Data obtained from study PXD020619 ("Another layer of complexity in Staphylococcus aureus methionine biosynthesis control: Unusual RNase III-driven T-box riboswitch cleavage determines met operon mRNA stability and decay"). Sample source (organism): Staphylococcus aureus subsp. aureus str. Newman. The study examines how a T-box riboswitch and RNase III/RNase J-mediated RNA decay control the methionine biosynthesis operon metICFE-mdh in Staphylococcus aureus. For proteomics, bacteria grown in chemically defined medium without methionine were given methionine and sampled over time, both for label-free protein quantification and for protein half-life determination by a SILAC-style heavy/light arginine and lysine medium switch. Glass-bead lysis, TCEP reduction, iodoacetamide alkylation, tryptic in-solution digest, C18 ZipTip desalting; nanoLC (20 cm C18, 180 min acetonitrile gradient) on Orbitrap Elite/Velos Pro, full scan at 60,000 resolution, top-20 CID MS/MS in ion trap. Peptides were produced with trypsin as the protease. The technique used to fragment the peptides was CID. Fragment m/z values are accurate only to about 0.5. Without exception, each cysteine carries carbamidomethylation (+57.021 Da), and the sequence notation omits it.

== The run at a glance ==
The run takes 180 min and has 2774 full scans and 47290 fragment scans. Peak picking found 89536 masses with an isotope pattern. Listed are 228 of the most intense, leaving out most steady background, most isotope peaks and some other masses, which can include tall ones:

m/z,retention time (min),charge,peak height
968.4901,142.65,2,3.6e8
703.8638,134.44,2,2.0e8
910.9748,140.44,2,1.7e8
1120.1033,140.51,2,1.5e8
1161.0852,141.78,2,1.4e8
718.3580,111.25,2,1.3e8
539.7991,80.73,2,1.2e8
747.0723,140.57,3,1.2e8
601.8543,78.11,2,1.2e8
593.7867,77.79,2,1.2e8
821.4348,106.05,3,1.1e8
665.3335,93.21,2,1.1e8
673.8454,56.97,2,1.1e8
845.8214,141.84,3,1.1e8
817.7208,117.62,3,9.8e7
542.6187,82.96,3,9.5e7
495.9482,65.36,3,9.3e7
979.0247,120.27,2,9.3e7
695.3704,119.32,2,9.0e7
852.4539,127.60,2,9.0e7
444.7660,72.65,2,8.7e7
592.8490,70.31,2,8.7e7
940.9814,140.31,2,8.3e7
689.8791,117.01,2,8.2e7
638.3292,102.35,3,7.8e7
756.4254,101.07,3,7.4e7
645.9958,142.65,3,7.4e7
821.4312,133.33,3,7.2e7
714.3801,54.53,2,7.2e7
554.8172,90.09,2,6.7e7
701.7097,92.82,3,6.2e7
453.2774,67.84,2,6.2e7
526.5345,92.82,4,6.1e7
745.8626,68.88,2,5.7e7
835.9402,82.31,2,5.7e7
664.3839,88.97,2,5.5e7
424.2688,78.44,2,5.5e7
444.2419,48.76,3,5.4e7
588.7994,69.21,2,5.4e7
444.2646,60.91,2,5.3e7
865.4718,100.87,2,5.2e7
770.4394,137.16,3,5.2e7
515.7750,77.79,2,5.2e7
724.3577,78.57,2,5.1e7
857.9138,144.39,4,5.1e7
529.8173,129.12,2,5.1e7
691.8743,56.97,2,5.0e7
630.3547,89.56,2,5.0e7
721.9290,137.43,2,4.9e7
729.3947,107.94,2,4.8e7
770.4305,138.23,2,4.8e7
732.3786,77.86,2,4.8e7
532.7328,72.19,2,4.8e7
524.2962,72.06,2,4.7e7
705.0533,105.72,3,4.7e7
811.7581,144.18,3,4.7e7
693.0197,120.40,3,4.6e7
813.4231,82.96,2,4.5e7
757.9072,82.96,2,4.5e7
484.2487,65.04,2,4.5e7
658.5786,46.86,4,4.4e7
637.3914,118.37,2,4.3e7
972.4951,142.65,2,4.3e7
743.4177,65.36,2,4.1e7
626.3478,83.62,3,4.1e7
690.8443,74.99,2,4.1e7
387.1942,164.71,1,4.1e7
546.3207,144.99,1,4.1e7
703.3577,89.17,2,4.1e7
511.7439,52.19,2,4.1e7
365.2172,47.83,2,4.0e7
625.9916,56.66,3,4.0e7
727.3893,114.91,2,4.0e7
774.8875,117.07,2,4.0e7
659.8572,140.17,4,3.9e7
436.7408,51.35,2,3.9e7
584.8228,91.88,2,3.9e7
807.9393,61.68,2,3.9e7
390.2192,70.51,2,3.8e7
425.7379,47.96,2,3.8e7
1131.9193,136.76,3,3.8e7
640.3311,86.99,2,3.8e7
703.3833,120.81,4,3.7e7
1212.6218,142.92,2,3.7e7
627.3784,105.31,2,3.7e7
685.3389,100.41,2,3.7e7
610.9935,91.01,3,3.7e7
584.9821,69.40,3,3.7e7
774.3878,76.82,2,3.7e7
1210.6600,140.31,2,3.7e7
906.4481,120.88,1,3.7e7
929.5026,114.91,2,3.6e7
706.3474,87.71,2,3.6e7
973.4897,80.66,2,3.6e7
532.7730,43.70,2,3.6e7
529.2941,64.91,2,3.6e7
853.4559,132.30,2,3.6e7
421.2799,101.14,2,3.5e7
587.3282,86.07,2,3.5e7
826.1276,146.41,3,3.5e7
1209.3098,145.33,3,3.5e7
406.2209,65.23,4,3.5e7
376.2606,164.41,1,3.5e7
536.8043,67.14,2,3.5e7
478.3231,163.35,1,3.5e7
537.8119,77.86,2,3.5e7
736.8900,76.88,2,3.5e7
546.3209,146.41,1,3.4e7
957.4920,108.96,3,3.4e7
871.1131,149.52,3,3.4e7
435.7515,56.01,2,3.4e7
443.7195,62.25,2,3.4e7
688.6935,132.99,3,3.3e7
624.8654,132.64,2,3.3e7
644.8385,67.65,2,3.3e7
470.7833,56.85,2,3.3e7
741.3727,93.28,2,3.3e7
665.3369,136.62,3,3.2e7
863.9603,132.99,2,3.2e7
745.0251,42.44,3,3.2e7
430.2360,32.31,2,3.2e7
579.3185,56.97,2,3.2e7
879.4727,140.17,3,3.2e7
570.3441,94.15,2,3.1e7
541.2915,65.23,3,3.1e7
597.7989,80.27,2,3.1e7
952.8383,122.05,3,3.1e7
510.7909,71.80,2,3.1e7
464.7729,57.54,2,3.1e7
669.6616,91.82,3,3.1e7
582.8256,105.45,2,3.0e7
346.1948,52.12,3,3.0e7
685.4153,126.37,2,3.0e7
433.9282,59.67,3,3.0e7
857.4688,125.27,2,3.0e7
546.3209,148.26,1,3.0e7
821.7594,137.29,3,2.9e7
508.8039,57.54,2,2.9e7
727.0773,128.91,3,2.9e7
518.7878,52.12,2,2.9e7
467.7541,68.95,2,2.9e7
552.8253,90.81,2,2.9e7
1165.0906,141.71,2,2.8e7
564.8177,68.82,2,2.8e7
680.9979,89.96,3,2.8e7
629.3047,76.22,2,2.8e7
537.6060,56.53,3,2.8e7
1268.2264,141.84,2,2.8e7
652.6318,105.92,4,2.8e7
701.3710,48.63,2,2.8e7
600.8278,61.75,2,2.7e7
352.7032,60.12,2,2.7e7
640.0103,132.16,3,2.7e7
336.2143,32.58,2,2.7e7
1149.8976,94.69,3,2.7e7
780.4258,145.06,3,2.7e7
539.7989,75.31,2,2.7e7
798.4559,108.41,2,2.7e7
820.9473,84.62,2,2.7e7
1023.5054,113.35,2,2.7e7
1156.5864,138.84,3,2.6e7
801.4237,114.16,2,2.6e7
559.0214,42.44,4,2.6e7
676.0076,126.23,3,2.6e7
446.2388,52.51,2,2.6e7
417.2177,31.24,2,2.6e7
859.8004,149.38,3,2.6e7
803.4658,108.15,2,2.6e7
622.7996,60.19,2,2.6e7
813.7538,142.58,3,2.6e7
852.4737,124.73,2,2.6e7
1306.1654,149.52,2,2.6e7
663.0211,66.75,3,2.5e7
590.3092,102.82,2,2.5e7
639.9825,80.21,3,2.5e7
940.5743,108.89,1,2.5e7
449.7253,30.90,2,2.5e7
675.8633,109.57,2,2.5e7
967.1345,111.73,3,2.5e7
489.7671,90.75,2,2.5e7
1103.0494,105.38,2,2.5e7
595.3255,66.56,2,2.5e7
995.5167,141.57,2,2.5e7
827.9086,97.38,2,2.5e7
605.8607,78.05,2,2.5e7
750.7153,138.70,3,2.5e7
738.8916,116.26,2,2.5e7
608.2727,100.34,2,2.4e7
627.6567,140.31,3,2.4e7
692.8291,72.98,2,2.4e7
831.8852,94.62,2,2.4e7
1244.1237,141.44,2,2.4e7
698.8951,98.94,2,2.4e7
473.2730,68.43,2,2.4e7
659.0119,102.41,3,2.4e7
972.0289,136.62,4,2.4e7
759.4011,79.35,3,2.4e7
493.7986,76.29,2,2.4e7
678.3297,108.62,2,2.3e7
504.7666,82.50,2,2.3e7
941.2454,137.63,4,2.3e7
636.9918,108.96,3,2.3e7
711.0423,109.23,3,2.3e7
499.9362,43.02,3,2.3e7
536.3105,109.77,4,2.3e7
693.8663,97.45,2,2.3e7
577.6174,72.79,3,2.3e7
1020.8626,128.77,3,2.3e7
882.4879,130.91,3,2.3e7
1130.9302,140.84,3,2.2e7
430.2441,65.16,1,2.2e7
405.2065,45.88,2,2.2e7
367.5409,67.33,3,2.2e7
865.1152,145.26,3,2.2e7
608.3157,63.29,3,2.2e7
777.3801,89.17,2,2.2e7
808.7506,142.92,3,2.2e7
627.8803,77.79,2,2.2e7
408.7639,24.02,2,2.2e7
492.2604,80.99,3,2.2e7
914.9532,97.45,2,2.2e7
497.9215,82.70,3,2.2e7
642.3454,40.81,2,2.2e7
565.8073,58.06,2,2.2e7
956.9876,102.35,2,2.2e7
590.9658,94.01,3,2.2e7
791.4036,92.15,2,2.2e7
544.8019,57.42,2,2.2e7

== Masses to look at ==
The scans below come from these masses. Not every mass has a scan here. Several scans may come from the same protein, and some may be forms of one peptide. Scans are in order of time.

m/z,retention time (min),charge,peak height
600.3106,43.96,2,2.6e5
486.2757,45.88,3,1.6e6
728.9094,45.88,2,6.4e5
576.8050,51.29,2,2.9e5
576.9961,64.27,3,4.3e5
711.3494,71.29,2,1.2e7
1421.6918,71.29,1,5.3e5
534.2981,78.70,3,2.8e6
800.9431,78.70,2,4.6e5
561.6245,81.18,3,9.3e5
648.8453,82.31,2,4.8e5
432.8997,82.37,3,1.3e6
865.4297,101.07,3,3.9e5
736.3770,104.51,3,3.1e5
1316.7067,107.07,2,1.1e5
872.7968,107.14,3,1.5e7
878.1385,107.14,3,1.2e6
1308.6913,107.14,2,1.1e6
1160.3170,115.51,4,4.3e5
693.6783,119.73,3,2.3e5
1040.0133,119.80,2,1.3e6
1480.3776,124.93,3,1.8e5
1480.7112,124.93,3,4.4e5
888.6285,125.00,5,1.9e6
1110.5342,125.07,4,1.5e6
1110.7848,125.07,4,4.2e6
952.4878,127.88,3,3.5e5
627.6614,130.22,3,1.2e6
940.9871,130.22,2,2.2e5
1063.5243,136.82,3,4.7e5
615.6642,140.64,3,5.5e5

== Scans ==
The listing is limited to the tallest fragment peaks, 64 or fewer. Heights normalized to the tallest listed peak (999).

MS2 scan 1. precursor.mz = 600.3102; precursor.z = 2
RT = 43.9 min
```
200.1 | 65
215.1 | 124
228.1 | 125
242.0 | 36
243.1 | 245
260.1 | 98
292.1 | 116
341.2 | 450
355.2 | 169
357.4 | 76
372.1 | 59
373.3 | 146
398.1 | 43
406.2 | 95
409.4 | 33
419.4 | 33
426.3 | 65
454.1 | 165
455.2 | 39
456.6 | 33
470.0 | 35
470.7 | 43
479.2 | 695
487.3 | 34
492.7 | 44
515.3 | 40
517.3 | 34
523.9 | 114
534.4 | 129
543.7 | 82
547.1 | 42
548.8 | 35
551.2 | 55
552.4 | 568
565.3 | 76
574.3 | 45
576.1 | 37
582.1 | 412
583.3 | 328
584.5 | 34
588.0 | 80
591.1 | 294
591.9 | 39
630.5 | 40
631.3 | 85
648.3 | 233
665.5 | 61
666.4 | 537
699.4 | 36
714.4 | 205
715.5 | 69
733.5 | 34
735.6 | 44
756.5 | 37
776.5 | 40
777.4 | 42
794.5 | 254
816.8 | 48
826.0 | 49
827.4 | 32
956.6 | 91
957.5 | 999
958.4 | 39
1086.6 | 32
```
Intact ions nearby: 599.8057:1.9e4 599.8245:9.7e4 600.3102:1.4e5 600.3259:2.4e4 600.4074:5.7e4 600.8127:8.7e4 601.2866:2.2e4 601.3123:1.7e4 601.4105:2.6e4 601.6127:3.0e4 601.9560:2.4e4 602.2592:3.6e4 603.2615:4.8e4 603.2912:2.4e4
Candidates, best first:
1) LEYQNPGGSVK[Label:13C(6)15N(2)] (prob. 0.99)
From: Cysteine synthase (cysK, P63870)
Peak identities: 215.1 a2, 228.1 y5^2, 243.1 b2, 341.2 y3, 406.2 b3, 479.2 y9^2, 517.3 b4-NH3, 534.4 b4 or y6-H2O, 543.7 y10^2, 552.4 y6, 591.1 precursor-H2O^2, 631.3 b5-NH3, 648.3 b5, 666.4 y7, 777.4 y8-NH3, 794.5 y8, 957.5 y9, 958.4 y9+i, 1086.6 y10

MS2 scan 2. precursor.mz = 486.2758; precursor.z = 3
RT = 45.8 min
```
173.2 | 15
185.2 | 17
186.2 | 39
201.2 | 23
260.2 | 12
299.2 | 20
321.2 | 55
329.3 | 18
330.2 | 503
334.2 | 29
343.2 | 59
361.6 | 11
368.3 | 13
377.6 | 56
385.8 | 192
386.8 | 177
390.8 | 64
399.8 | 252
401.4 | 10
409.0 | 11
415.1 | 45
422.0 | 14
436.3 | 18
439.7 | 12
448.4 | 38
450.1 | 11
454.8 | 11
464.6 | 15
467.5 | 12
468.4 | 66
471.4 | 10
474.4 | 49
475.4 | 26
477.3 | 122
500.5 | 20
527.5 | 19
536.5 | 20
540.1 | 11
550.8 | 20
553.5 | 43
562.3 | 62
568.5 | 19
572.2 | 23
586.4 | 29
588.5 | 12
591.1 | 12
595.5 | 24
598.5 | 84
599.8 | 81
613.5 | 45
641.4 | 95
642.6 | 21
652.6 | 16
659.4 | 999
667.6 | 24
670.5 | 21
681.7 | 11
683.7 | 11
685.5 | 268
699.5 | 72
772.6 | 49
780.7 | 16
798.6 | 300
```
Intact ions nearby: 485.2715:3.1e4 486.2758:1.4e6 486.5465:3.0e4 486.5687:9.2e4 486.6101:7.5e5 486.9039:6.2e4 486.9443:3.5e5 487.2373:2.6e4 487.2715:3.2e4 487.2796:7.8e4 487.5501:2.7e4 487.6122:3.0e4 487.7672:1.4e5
Candidates, best first:
1) GKTVVTVLPSNGER (prob. 0.99)
From: Cysteine synthase (cysK, P63870)
Peak identities: 186.2 b2, 330.2 y6^2, 334.2 b7-H2O^2, 390.8 b8-H2O^2, 399.8 b8^2, 448.4 b9^2, 468.4 b5-NH3, 562.3 y5, 586.4 b6, 641.4 y6-H2O, 642.6 y6-H2O+i, 659.4 y6, 685.5 b7, 772.6 y7, 798.6 b8

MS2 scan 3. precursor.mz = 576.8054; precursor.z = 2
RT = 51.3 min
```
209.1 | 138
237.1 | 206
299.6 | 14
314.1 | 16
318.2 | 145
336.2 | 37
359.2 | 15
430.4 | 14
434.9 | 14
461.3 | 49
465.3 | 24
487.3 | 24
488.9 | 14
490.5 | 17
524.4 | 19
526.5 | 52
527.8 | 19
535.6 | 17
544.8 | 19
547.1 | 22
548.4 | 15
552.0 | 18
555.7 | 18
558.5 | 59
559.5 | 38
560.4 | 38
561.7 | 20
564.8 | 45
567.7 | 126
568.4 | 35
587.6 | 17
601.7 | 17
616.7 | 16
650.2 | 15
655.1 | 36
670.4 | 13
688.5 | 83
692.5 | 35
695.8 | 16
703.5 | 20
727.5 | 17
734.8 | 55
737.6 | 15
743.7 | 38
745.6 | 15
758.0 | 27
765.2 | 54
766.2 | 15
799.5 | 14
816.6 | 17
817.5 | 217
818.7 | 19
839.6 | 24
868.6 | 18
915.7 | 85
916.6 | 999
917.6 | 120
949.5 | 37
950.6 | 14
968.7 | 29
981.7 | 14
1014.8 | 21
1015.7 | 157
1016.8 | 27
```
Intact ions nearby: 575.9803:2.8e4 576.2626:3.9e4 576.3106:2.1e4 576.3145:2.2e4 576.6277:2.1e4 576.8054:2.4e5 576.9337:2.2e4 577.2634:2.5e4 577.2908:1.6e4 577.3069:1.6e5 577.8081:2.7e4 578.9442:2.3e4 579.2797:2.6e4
Candidates, best first:
1) HVVEQVFER[Label:13C(6)15N(4)] (prob. 0.99)
From: Methionine--tRNA ligase (metG, P67578)
Peak identities: 209.1 a2, 237.1 b2, 318.2 b3-H2O, 336.2 b3, 461.3 y3, 465.3 b4, 560.4 y4, 567.7 precursor-H2O^2, 688.5 y5, 692.5 b6, 817.5 y6, 818.7 y6+i, 839.6 b7, 916.6 y7, 917.6 y7+i, 968.7 b8, 1015.7 y8, 1016.8 y8+i

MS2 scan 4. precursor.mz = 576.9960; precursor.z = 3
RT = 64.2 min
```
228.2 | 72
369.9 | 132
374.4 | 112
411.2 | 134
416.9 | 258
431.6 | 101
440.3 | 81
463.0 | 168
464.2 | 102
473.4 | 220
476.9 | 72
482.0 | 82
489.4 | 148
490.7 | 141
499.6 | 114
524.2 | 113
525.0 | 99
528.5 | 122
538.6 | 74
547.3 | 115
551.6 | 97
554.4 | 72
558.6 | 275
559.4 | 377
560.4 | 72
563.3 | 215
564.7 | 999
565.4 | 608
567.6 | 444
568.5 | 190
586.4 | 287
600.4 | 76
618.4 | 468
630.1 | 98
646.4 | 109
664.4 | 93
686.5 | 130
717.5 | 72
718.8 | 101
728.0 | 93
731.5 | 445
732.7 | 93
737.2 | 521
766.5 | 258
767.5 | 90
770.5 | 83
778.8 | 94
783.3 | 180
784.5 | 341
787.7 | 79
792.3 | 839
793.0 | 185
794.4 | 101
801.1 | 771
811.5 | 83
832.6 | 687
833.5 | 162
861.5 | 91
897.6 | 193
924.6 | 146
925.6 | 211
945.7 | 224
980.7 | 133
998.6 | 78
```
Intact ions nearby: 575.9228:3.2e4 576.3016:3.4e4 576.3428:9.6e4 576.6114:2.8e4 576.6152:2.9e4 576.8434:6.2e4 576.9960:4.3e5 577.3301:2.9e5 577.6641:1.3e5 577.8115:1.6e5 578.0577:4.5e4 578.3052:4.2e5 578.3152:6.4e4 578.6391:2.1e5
Candidates, best first:
1) KQTIDPTLTLEDVKK (prob. 0.99)
From: RNA polymerase sigma factor SigA (sigA, P0A0I8)
Peak identities: 374.4 y3, 416.9 y7^2, 440.3 b8-H2O^2, 473.4 y8^2, 489.4 y4, 524.2 y9^2, 586.4 b5, 600.4 y5-H2O, 618.4 y5, 630.1 y11^2, 686.5 y12^2, 728.0 b13^2 or y13-H2O^2, 731.5 y6, 732.7 y6+i, 737.2 y13^2, 766.5 b7-H2O, 767.5 b7-H2O+i, 784.5 b7, 792.3 b14^2, 801.1 y14^2, 832.6 y7, 833.5 y7+i, 897.6 b8, 945.7 y8, 980.7 b9-H2O, 998.6 b9

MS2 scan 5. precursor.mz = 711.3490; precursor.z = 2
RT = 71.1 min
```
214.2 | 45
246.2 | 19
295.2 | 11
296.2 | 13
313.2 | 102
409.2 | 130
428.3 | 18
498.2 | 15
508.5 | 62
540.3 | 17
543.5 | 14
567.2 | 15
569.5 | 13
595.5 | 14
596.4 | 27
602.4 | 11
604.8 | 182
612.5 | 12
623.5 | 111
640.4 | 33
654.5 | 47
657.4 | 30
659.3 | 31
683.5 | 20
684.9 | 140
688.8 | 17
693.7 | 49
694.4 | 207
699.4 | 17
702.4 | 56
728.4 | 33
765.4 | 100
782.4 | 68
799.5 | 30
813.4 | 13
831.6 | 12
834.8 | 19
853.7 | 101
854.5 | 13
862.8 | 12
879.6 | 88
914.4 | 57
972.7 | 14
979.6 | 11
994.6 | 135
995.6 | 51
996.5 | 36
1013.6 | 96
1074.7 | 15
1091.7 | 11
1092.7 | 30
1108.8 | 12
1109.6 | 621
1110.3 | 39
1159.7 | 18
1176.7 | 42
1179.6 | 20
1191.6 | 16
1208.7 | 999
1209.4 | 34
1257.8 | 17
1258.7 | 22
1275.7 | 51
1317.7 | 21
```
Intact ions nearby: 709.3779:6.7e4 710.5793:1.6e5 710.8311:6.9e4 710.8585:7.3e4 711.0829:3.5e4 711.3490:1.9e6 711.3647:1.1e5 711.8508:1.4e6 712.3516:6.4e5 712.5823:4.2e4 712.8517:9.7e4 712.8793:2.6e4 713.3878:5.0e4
Candidates, best first:
1) NVVDDNAADVYVK (prob. 0.99)
From: Cysteine synthase (cysK, P63870)
Peak identities: 214.2 b2, 313.2 b3, 409.2 y3, 508.5 y4, 604.8 y11^2, 623.5 y5, 640.4 b6-NH3, 654.5 y12^2, 657.4 b6, 694.4 y6, 702.4 precursor-H2O^2, 728.4 b7, 765.4 y7, 782.4 b8-NH3, 799.5 b8, 879.6 y8, 914.4 b9, 994.6 y9, 1013.6 b10, 1092.7 y10-NH3, 1109.6 y10, 1176.7 b11, 1208.7 y11, 1258.7 b12-NH3, 1275.7 b12

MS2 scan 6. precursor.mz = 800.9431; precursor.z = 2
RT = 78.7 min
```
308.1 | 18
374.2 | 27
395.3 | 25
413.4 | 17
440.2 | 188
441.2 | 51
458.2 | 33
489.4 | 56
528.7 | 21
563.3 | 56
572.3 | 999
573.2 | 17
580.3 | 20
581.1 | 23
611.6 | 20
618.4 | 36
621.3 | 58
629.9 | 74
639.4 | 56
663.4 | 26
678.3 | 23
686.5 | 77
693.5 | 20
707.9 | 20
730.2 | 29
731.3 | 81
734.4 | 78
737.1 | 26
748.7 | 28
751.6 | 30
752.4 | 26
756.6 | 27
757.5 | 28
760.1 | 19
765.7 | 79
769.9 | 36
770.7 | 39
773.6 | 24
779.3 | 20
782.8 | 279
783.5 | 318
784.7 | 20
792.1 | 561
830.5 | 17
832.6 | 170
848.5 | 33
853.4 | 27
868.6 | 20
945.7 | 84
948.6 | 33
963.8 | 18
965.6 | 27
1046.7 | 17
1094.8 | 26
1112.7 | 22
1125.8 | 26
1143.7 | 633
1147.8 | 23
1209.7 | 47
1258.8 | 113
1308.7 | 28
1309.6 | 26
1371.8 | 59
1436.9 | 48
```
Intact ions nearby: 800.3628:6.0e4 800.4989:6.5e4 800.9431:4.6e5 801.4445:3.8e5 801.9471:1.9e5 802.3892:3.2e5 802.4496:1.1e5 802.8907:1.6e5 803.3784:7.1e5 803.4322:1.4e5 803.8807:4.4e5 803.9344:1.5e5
Relative to scan 4, this peptide measures about 128.09 Da lighter. The peaks in common include that scan's y3, y4, y5, y7, y8, y12^2 and y13^2. Shifted by that mass: that scan's b5 to 458.2 (b4 here).
Candidates, best first:
1) QTIDPTLTLEDVKK (prob. 0.99)
From: RNA polymerase sigma factor SigA (sigA, P0A0I8)
Peak identities: 374.2 y3, 440.2 b4-H2O, 458.2 b4, 489.4 y4, 572.3 y10^2, 618.4 y5, 639.4 b6-NH3, 686.5 y12^2, 737.1 y13^2, 751.6 b7-H2O, 792.1 precursor-H2O^2, 832.6 y7, 945.7 y8, 965.6 b9-H2O, 1046.7 y9, 1094.8 b10-H2O, 1112.7 b10, 1143.7 y10, 1209.7 b11-H2O, 1258.8 y11, 1308.7 b12-H2O, 1309.6 b12-H2O+i, 1371.8 y12, 1436.9 b13-H2O

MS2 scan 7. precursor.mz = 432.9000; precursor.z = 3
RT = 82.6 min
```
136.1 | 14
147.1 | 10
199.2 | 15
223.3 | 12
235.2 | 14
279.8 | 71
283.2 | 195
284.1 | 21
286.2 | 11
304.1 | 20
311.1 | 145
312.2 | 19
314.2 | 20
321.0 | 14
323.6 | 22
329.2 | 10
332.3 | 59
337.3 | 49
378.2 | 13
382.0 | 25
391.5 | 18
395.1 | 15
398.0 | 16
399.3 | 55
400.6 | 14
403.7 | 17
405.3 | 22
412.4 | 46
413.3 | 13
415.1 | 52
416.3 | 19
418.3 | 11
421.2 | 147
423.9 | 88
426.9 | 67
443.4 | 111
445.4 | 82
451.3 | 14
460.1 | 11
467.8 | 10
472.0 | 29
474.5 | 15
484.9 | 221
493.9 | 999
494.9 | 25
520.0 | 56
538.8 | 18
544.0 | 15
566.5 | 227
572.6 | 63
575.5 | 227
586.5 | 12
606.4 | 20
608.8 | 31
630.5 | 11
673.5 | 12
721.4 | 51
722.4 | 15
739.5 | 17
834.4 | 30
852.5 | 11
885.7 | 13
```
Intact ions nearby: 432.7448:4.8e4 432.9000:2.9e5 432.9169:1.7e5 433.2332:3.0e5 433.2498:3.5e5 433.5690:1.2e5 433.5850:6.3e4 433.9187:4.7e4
Candidates, best first:
1) FYTPDDIIGKK (prob. 0.99)
From: Methionine--tRNA ligase (metG, P67578)
Peak identities: 279.8 y5^2, 283.2 a2, 311.1 b2, 332.3 y3, 337.3 y6^2, 412.4 b3, 413.3 b3+i, 443.4 y8^2, 445.4 y4, 484.9 y9-H2O^2, 493.9 y9^2, 566.5 y10-H2O^2, 575.5 y10^2, 606.4 b5-H2O, 721.4 b6-H2O, 722.4 b6-H2O+i, 834.4 b7-H2O

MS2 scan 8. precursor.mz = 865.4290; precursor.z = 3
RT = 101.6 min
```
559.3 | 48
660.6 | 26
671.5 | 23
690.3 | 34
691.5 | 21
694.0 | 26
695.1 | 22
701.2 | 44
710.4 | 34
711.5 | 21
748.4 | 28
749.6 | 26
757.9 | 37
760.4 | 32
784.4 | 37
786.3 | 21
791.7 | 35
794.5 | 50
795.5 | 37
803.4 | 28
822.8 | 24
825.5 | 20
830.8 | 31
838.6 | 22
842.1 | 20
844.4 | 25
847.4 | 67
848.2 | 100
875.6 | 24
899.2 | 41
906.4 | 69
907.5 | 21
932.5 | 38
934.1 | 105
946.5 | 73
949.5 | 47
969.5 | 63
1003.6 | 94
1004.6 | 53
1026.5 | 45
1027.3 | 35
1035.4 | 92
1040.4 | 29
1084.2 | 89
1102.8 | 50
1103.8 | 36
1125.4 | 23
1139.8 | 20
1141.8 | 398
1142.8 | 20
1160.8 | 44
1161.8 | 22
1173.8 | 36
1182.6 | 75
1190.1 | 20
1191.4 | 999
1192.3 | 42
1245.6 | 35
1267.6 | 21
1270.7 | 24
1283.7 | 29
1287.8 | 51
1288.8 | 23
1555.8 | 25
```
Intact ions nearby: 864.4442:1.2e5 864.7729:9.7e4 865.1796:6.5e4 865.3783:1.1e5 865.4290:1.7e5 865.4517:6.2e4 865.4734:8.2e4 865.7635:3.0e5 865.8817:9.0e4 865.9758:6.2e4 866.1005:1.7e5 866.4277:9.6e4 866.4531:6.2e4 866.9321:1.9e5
Candidates, best first:
1) NVVDDNAADVYVKLEYQNPGGSVK (prob. 0.99)
From: Cysteine synthase (cysK, P63870)
Peak identities: 786.3 y8, 932.5 y9-NH3, 934.1 y17^2, 949.5 y9, 1084.2 y20^2, 1141.8 y21^2, 1191.4 y22^2 or y11

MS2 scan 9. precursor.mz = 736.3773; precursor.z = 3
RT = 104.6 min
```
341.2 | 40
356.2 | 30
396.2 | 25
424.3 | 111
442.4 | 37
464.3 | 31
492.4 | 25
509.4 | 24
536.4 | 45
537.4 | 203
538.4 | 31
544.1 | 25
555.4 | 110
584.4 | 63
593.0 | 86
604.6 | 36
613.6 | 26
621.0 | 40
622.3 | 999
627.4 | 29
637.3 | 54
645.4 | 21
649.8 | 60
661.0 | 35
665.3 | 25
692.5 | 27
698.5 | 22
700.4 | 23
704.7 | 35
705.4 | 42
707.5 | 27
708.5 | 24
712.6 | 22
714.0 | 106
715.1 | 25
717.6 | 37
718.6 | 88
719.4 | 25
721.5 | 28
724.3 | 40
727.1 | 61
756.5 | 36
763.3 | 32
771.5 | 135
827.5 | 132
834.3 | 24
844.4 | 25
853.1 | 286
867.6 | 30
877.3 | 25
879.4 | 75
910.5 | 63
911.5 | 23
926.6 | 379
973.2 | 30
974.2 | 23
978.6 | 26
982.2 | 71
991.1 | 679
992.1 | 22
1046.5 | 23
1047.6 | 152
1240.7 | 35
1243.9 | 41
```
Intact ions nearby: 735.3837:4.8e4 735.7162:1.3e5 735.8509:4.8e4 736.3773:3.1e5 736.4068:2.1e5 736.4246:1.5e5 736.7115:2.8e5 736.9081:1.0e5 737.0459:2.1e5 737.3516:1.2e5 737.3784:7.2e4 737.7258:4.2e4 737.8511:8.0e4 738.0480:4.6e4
Candidates, best first:
1) LLEFYDQNPDFIQPPSRK (prob. 0.99)
From: Methionine--tRNA ligase (metG, P67578)
Peak identities: 356.2 b3, 584.4 y5, 593.0 y10^2, 714.0 y12^2, 771.5 y13^2, 853.1 y14^2, 926.6 y15^2, 991.1 y16^2, 1047.6 y17^2

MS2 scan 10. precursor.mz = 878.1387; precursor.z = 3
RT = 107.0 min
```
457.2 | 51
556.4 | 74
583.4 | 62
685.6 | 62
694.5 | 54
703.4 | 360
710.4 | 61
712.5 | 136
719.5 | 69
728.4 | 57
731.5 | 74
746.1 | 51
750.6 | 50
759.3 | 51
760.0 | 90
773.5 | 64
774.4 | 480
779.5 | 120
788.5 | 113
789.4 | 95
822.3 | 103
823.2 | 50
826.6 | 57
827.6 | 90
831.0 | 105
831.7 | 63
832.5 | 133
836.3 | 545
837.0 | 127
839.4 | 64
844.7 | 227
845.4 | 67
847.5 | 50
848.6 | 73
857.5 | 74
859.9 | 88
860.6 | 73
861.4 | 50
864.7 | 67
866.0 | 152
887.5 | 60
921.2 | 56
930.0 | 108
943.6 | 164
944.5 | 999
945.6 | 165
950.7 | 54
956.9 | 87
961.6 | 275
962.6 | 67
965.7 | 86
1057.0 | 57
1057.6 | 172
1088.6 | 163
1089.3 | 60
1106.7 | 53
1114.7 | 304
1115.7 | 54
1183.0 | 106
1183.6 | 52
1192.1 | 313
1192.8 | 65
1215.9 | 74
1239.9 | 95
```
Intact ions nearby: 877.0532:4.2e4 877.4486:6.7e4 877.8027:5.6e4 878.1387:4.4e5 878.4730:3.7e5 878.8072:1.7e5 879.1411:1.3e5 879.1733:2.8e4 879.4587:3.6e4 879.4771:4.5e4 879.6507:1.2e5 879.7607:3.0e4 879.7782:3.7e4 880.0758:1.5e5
Candidates, best first:
1) IK[Label:13C(6)15N(2)]PGDTIVEPTSGNTGIGLAFVCAAK[Label:13C(6)15N(2)] (prob. 0.99)
From: Cysteine synthase (cysK, P63870)
Peak identities: 457.2 y4, 556.4 y5, 703.4 y6, 760.0 b15^2, 774.4 y7, 827.6 y17-H2O^2, 832.5 b8, 836.3 y17^2 or b17-H2O^2, 887.5 y8, 930.0 b19^2, 943.6 b9-H2O, 944.5 y9, 945.6 y9+i, 950.7 y19^2, 961.6 b9, 962.6 b9+i, 965.7 b20^2, 1057.6 y10, 1088.6 b22^2, 1114.7 y11, 1115.7 y11+i, 1192.1 y24^2, 1239.9 b25^2

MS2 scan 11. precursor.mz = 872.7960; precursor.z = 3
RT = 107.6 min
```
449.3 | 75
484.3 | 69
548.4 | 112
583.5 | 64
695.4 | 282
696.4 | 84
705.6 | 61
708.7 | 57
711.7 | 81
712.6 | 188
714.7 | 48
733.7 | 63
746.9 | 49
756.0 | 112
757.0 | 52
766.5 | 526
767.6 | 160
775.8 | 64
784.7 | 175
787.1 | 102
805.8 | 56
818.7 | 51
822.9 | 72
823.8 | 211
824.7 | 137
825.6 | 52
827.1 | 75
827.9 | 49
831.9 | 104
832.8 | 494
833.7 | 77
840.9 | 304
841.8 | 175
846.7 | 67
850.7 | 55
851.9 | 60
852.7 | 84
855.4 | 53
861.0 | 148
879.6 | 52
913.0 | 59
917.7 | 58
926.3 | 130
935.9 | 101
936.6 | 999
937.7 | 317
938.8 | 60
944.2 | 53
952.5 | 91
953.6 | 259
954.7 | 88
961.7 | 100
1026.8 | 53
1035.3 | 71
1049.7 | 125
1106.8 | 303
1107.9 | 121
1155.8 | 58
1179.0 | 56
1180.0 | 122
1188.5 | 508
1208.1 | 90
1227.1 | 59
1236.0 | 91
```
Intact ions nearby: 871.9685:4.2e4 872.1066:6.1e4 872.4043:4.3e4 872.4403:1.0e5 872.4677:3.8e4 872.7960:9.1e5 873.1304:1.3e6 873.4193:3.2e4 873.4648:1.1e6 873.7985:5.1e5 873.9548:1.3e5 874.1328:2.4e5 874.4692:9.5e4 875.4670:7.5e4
Candidates, best first:
1) IKPGDTIVEPTSGNTGIGLAFVCAAK (prob. 0.99)
From: Cysteine synthase (cysK, P63870)
Peak identities: 449.3 y4, 548.4 y5, 695.4 y6, 696.4 y6+i, 705.6 b14^2, 756.0 b15^2, 766.5 y7, 767.6 y7+i, 784.7 b16^2, 832.8 y17^2, 840.9 b17^2, 879.6 y8, 926.3 b19^2, 936.6 y9, 937.7 y9+i, 953.6 b9, 954.7 b9+i, 961.7 b20^2, 1035.3 b21^2, 1049.7 y10, 1106.8 y11, 1107.9 y11+i, 1188.5 y24^2, 1236.0 b25^2

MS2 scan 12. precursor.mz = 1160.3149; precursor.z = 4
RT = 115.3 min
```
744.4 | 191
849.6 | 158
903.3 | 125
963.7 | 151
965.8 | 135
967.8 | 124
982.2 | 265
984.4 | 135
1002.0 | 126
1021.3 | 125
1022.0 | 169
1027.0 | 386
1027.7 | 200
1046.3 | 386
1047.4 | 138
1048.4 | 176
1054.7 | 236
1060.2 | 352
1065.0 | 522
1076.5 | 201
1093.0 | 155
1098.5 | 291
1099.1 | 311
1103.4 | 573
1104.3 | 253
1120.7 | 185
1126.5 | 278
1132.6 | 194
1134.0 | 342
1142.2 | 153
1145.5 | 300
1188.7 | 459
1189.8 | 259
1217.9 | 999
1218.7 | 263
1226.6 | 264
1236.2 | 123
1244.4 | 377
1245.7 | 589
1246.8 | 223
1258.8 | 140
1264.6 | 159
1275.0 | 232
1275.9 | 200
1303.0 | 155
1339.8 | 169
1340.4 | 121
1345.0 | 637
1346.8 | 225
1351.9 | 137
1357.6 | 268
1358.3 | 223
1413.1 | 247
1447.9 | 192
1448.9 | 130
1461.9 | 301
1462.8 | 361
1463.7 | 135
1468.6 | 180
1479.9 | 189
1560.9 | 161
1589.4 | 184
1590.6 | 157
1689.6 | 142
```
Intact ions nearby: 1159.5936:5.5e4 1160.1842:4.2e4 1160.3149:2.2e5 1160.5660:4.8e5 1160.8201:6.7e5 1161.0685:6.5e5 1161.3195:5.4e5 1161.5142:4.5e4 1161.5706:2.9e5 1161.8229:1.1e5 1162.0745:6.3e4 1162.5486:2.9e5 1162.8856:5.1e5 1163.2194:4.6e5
Candidates, best first:
1) AKELKEEHGYFEPQQFENPANPEVHELTTGPELLQQFEGK (prob. 0.90)
From: Cysteine synthase (cysK, P63870)
Peak identities: 849.6 y7, 963.7 y17^2, 965.8 b8, 1027.0 b26^3, 1046.3 b17^2, 1060.2 y28^3, 1098.5 b28^3, 1134.0 y20^2, 1188.7 y10, 1189.8 y10+i, 1217.9 y22^2, 1244.4 b21^2, 1245.7 y11, 1246.8 y11+i, 1275.0 y23^2, 1346.8 y12, 1413.1 y25^2, 1447.9 y13, 1448.9 y13+i, 1461.9 b12, 1560.9 y14, 1589.4 y28^2

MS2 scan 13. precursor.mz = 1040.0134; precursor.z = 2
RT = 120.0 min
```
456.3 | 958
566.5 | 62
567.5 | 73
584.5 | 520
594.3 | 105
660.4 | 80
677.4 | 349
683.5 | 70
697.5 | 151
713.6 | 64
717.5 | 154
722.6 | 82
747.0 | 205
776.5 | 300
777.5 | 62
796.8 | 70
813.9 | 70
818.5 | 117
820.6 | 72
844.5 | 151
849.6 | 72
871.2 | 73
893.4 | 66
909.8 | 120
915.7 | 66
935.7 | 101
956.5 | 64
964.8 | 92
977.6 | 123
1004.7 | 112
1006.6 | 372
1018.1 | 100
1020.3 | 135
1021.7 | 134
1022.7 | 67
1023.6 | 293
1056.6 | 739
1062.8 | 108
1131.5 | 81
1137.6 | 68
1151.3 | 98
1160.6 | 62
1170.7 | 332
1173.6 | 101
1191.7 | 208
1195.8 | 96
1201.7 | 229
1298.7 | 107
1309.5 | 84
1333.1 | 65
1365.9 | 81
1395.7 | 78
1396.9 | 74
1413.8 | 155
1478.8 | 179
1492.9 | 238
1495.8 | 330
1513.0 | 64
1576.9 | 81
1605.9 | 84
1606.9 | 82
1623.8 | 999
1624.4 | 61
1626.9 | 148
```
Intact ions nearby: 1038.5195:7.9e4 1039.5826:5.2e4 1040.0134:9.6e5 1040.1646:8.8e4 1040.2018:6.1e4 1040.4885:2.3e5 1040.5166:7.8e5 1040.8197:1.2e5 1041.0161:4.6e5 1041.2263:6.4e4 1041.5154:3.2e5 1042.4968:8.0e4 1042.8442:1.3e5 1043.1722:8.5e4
Candidates, best first:
1) LLEFYDQNPDFIQPPSR (prob. 0.99)
From: Methionine--tRNA ligase (metG, P67578)
Peak identities: 456.3 y4, 566.5 y5-H2O, 567.5 y5-NH3, 584.5 y5, 697.5 y6, 844.5 y7, 1006.6 b8-NH3, 1023.6 b8, 1056.6 y9, 1170.7 y10, 1298.7 y11, 1395.7 y12-H2O, 1413.8 y12, 1478.8 b12-NH3, 1495.8 b12, 1576.9 y13, 1605.9 b13-H2O, 1606.9 b13-H2O+i, 1623.8 b13

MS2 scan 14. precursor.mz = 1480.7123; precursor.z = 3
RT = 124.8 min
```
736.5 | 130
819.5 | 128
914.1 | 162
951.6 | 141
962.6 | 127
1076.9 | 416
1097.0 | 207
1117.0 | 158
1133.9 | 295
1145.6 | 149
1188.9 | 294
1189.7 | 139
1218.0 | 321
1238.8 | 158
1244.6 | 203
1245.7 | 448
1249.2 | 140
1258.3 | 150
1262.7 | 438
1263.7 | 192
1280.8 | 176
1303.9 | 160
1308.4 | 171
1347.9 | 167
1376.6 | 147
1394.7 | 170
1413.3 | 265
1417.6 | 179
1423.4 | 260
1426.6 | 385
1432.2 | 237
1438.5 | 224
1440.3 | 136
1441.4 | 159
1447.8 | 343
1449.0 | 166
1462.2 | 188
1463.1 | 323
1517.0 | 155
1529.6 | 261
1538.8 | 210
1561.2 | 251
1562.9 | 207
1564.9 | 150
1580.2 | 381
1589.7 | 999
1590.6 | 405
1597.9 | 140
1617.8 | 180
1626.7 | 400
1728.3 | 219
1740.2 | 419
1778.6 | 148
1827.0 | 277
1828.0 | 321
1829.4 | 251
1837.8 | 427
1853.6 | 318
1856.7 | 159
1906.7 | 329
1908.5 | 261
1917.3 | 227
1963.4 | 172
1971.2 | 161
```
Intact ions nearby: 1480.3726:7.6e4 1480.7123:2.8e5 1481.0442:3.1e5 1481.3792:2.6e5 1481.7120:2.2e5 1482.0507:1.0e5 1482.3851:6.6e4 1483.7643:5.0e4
Candidates, best first:
1) ELKEEHGYFEPQQFENPAN[Deamidated]PEVHELTTGPELLQQFEGK (prob. 0.45)
2) ELKEEHGYFEPQQFEN[Deamidated]PANPEVHELTTGPELLQQFEGK (prob. 0.20)
3) ELKEEHGYFEPQQFENPANPEVHELTTGPELLQQFEGK via the M+1 peak (prob. 0.05)
From: Cysteine synthase (cysK, P63870), if the peptide is right
Peak identities, assuming the first: 736.5 y6, 914.1 y16^2, 962.6 y8, 1076.9 y19^2, 1188.9 y10, 1189.7 y10+i, 1218.0 y22^2, 1244.6 b10-H2O, 1245.7 y11, 1249.2 b21-H2O^2, 1258.3 b21^2, 1262.7 b10, 1263.7 b10+i, 1376.6 b23^2, 1413.3 y25^2 or b36^3, 1447.8 y13, 1538.8 b26-H2O^2, 1589.7 y28^2, 1597.9 b13-H2O, 1617.8 b28-H2O^2, 1626.7 b28^2, 1740.2 b30^2, 1827.0 y16, 1828.0 y16+i, 1837.8 y32^2, 1906.7 y33^2, 1917.3 b33^2, 1971.2 y34^2

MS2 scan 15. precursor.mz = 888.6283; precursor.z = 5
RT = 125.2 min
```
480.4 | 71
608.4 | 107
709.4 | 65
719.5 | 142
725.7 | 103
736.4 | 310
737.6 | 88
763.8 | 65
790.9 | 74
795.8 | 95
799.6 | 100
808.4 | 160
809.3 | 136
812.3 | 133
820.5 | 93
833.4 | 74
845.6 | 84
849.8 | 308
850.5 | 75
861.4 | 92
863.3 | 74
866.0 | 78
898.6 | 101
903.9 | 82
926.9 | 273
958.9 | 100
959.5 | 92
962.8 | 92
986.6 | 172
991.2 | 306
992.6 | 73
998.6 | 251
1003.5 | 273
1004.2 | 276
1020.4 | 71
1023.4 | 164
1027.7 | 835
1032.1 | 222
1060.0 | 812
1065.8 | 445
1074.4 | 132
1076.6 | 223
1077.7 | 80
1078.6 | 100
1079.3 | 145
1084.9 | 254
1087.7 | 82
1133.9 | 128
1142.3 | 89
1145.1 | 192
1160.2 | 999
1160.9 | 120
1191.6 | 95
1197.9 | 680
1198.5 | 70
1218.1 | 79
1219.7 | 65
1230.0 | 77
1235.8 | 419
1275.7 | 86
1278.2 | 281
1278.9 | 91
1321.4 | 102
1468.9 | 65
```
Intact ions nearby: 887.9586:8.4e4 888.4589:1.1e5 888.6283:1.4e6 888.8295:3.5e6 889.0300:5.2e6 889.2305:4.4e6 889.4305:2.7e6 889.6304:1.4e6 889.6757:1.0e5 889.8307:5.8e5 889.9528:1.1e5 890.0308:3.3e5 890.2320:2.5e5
Compared with scan 12, the neutral mass is about 199.13 Da lighter. The peaks in common include that scan's y7, y20^2, y22^2 and y28^3. Shifted by that mass, divided by the ion's charge: scan 12's b28^3 to 1032.1 (b26^3 here).
Candidates, best first:
1) ELKEEHGYFEPQQFENPANPEVHELTTGPELLQQFEGK (prob. 0.90)
From: Cysteine synthase (cysK, P63870)
Peak identities: 480.4 y4, 608.4 y5, 719.5 y6-NH3, 736.4 y6, 737.6 y6+i, 763.8 b19^3, 808.4 b13^2, 812.3 y22^3, 845.6 y15^2, 849.8 y7, 962.8 y8, 986.6 b8, 1003.5 b16^2, 1027.7 y27^3, 1032.1 b26^3, 1060.0 y28^3, 1065.8 b27^3, 1076.6 y19^2, 1084.9 b28^3, 1087.7 b18^2, 1133.9 y20^2, 1160.2 b30^3 or y21-H2O^2, 1197.9 b31^3, 1218.1 y22^2, 1235.8 b32^3, 1278.2 b33^3

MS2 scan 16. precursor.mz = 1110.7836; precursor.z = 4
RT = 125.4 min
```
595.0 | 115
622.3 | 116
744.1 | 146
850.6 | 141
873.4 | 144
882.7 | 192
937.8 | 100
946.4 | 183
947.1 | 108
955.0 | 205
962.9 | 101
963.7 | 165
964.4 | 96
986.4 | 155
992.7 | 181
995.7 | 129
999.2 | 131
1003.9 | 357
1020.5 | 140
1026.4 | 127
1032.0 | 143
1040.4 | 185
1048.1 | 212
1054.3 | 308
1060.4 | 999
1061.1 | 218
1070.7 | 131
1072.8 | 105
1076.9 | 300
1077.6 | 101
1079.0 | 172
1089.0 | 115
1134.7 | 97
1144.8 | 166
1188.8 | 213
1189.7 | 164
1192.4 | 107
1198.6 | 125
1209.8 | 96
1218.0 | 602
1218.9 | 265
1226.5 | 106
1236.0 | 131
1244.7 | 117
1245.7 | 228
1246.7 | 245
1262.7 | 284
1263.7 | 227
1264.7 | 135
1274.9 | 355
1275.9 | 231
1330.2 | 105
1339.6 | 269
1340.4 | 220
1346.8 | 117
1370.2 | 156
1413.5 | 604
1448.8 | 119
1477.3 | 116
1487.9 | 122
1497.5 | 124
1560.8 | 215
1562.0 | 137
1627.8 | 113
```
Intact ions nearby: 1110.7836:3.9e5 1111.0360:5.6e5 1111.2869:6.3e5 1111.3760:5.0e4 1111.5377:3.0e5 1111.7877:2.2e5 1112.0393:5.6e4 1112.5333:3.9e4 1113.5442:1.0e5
Candidates, best first:
1) ELKEEHGYFEPQQFENPANPEVHELTTGPELLQQFEGK via the M+1 peak (prob. 0.30)
2) ELKEEHGYFEPQQFENPANPEVHELTTGPELLQQ[Deamidated]FEGK (prob. 0.15)
3) ELKEEHGYFEPQQFENPANPEVHELTTGPELLQ[Deamidated]QFEGK (prob. 0.15)
4) ELKEEHGYFEPQQFEN[Deamidated]PANPEVHELTTGPELLQQFEGK (prob. 0.15)
From: Cysteine synthase (cysK, P63870), if the peptide is right
Peak identities, assuming the first: 595.0 y10^2, 946.4 b15^2, 963.7 y17^2, 986.4 b8, 1003.9 b16^2, 1076.9 y19^2, 1144.8 b19^2, 1188.8 y10, 1189.7 y10+i, 1218.0 y22^2, 1244.7 b10-H2O, 1245.7 y11, 1262.7 b10, 1263.7 b10+i, 1274.9 y23^2, 1339.6 y24^2, 1346.8 y12, 1487.9 b12 or b25-H2O^2, 1560.8 y14

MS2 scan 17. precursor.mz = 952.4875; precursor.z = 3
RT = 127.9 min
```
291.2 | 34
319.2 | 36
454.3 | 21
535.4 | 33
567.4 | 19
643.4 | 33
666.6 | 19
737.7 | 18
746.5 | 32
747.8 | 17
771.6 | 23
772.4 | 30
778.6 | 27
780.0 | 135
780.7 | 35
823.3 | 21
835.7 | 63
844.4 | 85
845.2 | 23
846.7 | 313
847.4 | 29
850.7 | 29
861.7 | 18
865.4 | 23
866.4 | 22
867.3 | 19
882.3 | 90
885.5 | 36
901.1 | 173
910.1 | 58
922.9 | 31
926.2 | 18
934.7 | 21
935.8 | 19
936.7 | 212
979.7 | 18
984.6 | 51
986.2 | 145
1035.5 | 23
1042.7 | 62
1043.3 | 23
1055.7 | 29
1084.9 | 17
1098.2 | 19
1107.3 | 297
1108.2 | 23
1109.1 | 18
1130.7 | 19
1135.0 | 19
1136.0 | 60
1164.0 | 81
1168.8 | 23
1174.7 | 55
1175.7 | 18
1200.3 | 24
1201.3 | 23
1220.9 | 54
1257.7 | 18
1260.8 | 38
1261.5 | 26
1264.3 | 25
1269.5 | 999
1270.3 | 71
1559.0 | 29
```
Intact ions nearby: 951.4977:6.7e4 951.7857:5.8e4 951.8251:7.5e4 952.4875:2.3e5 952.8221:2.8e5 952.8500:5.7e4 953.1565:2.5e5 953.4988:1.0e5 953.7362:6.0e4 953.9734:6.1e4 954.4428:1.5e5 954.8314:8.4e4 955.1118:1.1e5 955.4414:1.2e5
Candidates, best first:
1) [Delta:H(2)C(2)]-EYPNIEIVAIEPEASPVLSGGEPGPHK (prob. 0.85)
From: Cysteine synthase (cysK, P63870)
Peak identities: 291.2 a2, 319.2 b2, 535.4 y5, 643.4 b5, 772.4 b6, 778.6 y8, 780.0 y16^2, 835.7 y17-H2O^2, 844.4 y17^2, 846.7 y25^3, 847.4 y9-H2O, 865.4 y9, 885.5 b7, 901.1 y18^2, 936.7 y19^2, 984.6 b8, 986.2 y20^2, 1042.7 y21^2, 1055.7 b9, 1107.3 y22^2, 1164.0 y23^2, 1168.8 b10, 1174.7 y12, 1175.7 y12+i, 1220.9 y24^2, 1269.5 y25^2, 1559.0 y16

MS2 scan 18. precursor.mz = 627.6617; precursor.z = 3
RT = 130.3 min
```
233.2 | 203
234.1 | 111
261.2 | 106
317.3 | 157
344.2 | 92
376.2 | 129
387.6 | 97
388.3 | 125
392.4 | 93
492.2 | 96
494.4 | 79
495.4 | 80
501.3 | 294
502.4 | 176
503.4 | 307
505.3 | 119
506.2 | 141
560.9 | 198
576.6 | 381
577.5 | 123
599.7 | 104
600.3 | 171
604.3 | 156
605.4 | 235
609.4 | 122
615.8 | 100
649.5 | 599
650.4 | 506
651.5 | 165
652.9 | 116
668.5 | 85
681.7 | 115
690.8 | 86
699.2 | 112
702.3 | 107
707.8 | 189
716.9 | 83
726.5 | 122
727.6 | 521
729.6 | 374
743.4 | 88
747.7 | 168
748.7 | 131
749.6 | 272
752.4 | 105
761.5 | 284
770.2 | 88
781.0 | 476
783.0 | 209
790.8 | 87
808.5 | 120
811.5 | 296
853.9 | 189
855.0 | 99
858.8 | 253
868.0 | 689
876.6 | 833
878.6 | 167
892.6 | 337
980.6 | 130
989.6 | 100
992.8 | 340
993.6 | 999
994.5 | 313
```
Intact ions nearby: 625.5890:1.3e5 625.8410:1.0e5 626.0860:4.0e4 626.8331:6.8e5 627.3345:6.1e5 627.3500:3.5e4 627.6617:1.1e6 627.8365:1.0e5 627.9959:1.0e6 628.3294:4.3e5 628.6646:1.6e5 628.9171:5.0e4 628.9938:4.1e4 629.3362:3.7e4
Candidates, best first:
1) AGKTEIEYLDEMIAGIK (prob. 0.99)
From: Methionine--tRNA ligase (metG, P67578)
Peak identities: 317.3 y3, 388.3 y4, 494.4 b9-H2O^2, 495.4 y9^2, 501.3 y5, 503.4 b9^2, 560.9 b10^2, 690.8 b12^2, 729.6 b7, 747.7 b13^2, 761.5 y7, 783.0 b14^2, 811.5 b15^2, 868.0 b16^2, 876.6 y8, 892.6 b8, 989.6 y9

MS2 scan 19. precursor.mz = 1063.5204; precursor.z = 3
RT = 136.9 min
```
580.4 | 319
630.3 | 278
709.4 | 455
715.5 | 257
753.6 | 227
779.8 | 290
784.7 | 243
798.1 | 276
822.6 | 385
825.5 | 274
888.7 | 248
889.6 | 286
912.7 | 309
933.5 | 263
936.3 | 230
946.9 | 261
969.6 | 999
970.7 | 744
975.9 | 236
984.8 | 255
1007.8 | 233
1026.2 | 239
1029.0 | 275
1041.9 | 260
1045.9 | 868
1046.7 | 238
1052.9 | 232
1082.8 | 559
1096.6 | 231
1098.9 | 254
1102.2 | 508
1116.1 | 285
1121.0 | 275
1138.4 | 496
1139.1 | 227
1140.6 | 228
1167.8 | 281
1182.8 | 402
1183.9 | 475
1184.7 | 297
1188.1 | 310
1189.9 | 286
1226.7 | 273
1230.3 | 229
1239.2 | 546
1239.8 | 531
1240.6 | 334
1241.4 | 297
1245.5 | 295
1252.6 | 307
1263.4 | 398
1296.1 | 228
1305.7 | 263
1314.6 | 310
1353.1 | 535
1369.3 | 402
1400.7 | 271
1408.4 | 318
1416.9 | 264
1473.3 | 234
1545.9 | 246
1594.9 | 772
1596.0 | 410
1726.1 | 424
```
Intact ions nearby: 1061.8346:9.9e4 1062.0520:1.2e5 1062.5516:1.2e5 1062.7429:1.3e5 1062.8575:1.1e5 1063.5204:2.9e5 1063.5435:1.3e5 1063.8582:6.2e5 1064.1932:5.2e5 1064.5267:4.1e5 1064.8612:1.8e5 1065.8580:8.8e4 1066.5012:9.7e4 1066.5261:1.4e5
Candidates, best first:
1) GADIQNILSFEKDYPEANTIFLEQNYR (prob. 0.99)
From: ATP-dependent DNA helicase PcrA (pcrA, P64318)
Peak identities: 580.4 y4, 709.4 y5, 798.1 y13^2 or b14^2, 822.6 y6, 825.5 b8, 912.7 b9, 946.9 b17^2, 969.6 y7, 970.7 y7+i, 1082.8 y8, 1139.1 y18^2, 1182.8 y19^2, 1183.9 y9, 1184.7 y9+i, 1230.3 y20-H2O^2, 1239.2 y20^2, 1353.1 y22^2, 1369.3 b24^2, 1416.9 y23^2, 1473.3 y24^2, 1594.9 y13 or b14

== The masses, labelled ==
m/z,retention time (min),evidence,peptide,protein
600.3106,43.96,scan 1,LEYQNPGGSVK[Label:13C(6)15N(2)],cysK
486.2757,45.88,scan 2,GKTVVTVLPSNGER,cysK
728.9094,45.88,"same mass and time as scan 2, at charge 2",GKTVVTVLPSNGER,cysK
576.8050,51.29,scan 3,HVVEQVFER[Label:13C(6)15N(4)],metG
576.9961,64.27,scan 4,KQTIDPTLTLEDVKK,sigA
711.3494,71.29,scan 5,NVVDDNAADVYVK,cysK
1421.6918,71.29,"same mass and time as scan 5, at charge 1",NVVDDNAADVYVK,cysK
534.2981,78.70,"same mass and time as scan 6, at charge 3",QTIDPTLTLEDVKK,sigA
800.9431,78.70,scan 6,QTIDPTLTLEDVKK,sigA
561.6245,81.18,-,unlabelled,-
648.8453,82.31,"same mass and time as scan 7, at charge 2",FYTPDDIIGKK,metG
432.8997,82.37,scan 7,FYTPDDIIGKK,metG
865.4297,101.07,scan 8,NVVDDNAADVYVKLEYQNPGGSVK,cysK
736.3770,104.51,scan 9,LLEFYDQNPDFIQPPSRK,metG
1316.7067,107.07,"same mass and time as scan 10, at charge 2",IK[Label:13C(6)15N(2)]PGDTIVEPTSGNTGIGLAFVCAAK[Label:13C(6)15N(2)],cysK
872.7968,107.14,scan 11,IKPGDTIVEPTSGNTGIGLAFVCAAK,cysK
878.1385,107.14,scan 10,IK[Label:13C(6)15N(2)]PGDTIVEPTSGNTGIGLAFVCAAK[Label:13C(6)15N(2)],cysK
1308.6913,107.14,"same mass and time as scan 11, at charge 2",IKPGDTIVEPTSGNTGIGLAFVCAAK,cysK
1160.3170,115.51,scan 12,AKELKEEHGYFEPQQFENPANPEVHELTTGPELLQQFEGK,cysK
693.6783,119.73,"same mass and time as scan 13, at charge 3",LLEFYDQNPDFIQPPSR,metG
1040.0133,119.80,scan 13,LLEFYDQNPDFIQPPSR,metG
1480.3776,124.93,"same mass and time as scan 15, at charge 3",ELKEEHGYFEPQQFENPANPEVHELTTGPELLQQFEGK,cysK
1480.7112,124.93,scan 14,ELKEEHGYFEPQQFENPAN[Deamidated]PEVHELTTGPELLQQFEGK (only a guess),"cysK, if the peptide is right"
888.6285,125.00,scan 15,ELKEEHGYFEPQQFENPANPEVHELTTGPELLQQFEGK,cysK
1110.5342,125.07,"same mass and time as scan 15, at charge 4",ELKEEHGYFEPQQFENPANPEVHELTTGPELLQQFEGK,cysK
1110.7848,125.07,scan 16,ELKEEHGYFEPQQFENPANPEVHELTTGPELLQQFEGK via the M+1 peak (only a guess),"cysK, if the peptide is right"
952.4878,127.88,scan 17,[Delta:H(2)C(2)]-EYPNIEIVAIEPEASPVLSGGEPGPHK,cysK
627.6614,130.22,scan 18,AGKTEIEYLDEMIAGIK,metG
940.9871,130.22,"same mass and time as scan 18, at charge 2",AGKTEIEYLDEMIAGIK,metG
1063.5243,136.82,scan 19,GADIQNILSFEKDYPEANTIFLEQNYR,pcrA
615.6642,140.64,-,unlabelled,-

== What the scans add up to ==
- Scans 1, 2, 5, 8, 10, 11, 12, 15 and 17: 8 peptides of Cysteine synthase (cysK, P63870). These scans cover residues 23-46, 63-88, 131-170, 195-221 and 286-299 of its 310 residues. Scans 14 and 16 may belong here too.
- Scans 3, 7, 9, 13 and 18: 5 peptides of Methionine--tRNA ligase (metG, P67578). These scans cover residues 64-80, 103-111, 181-198 and 601-611 of its 657 residues.
- Scans 4 and 6: 2 peptides of RNA polymerase sigma factor SigA (sigA, P0A0I8). These scans cover residues 10-24 of its 368 residues.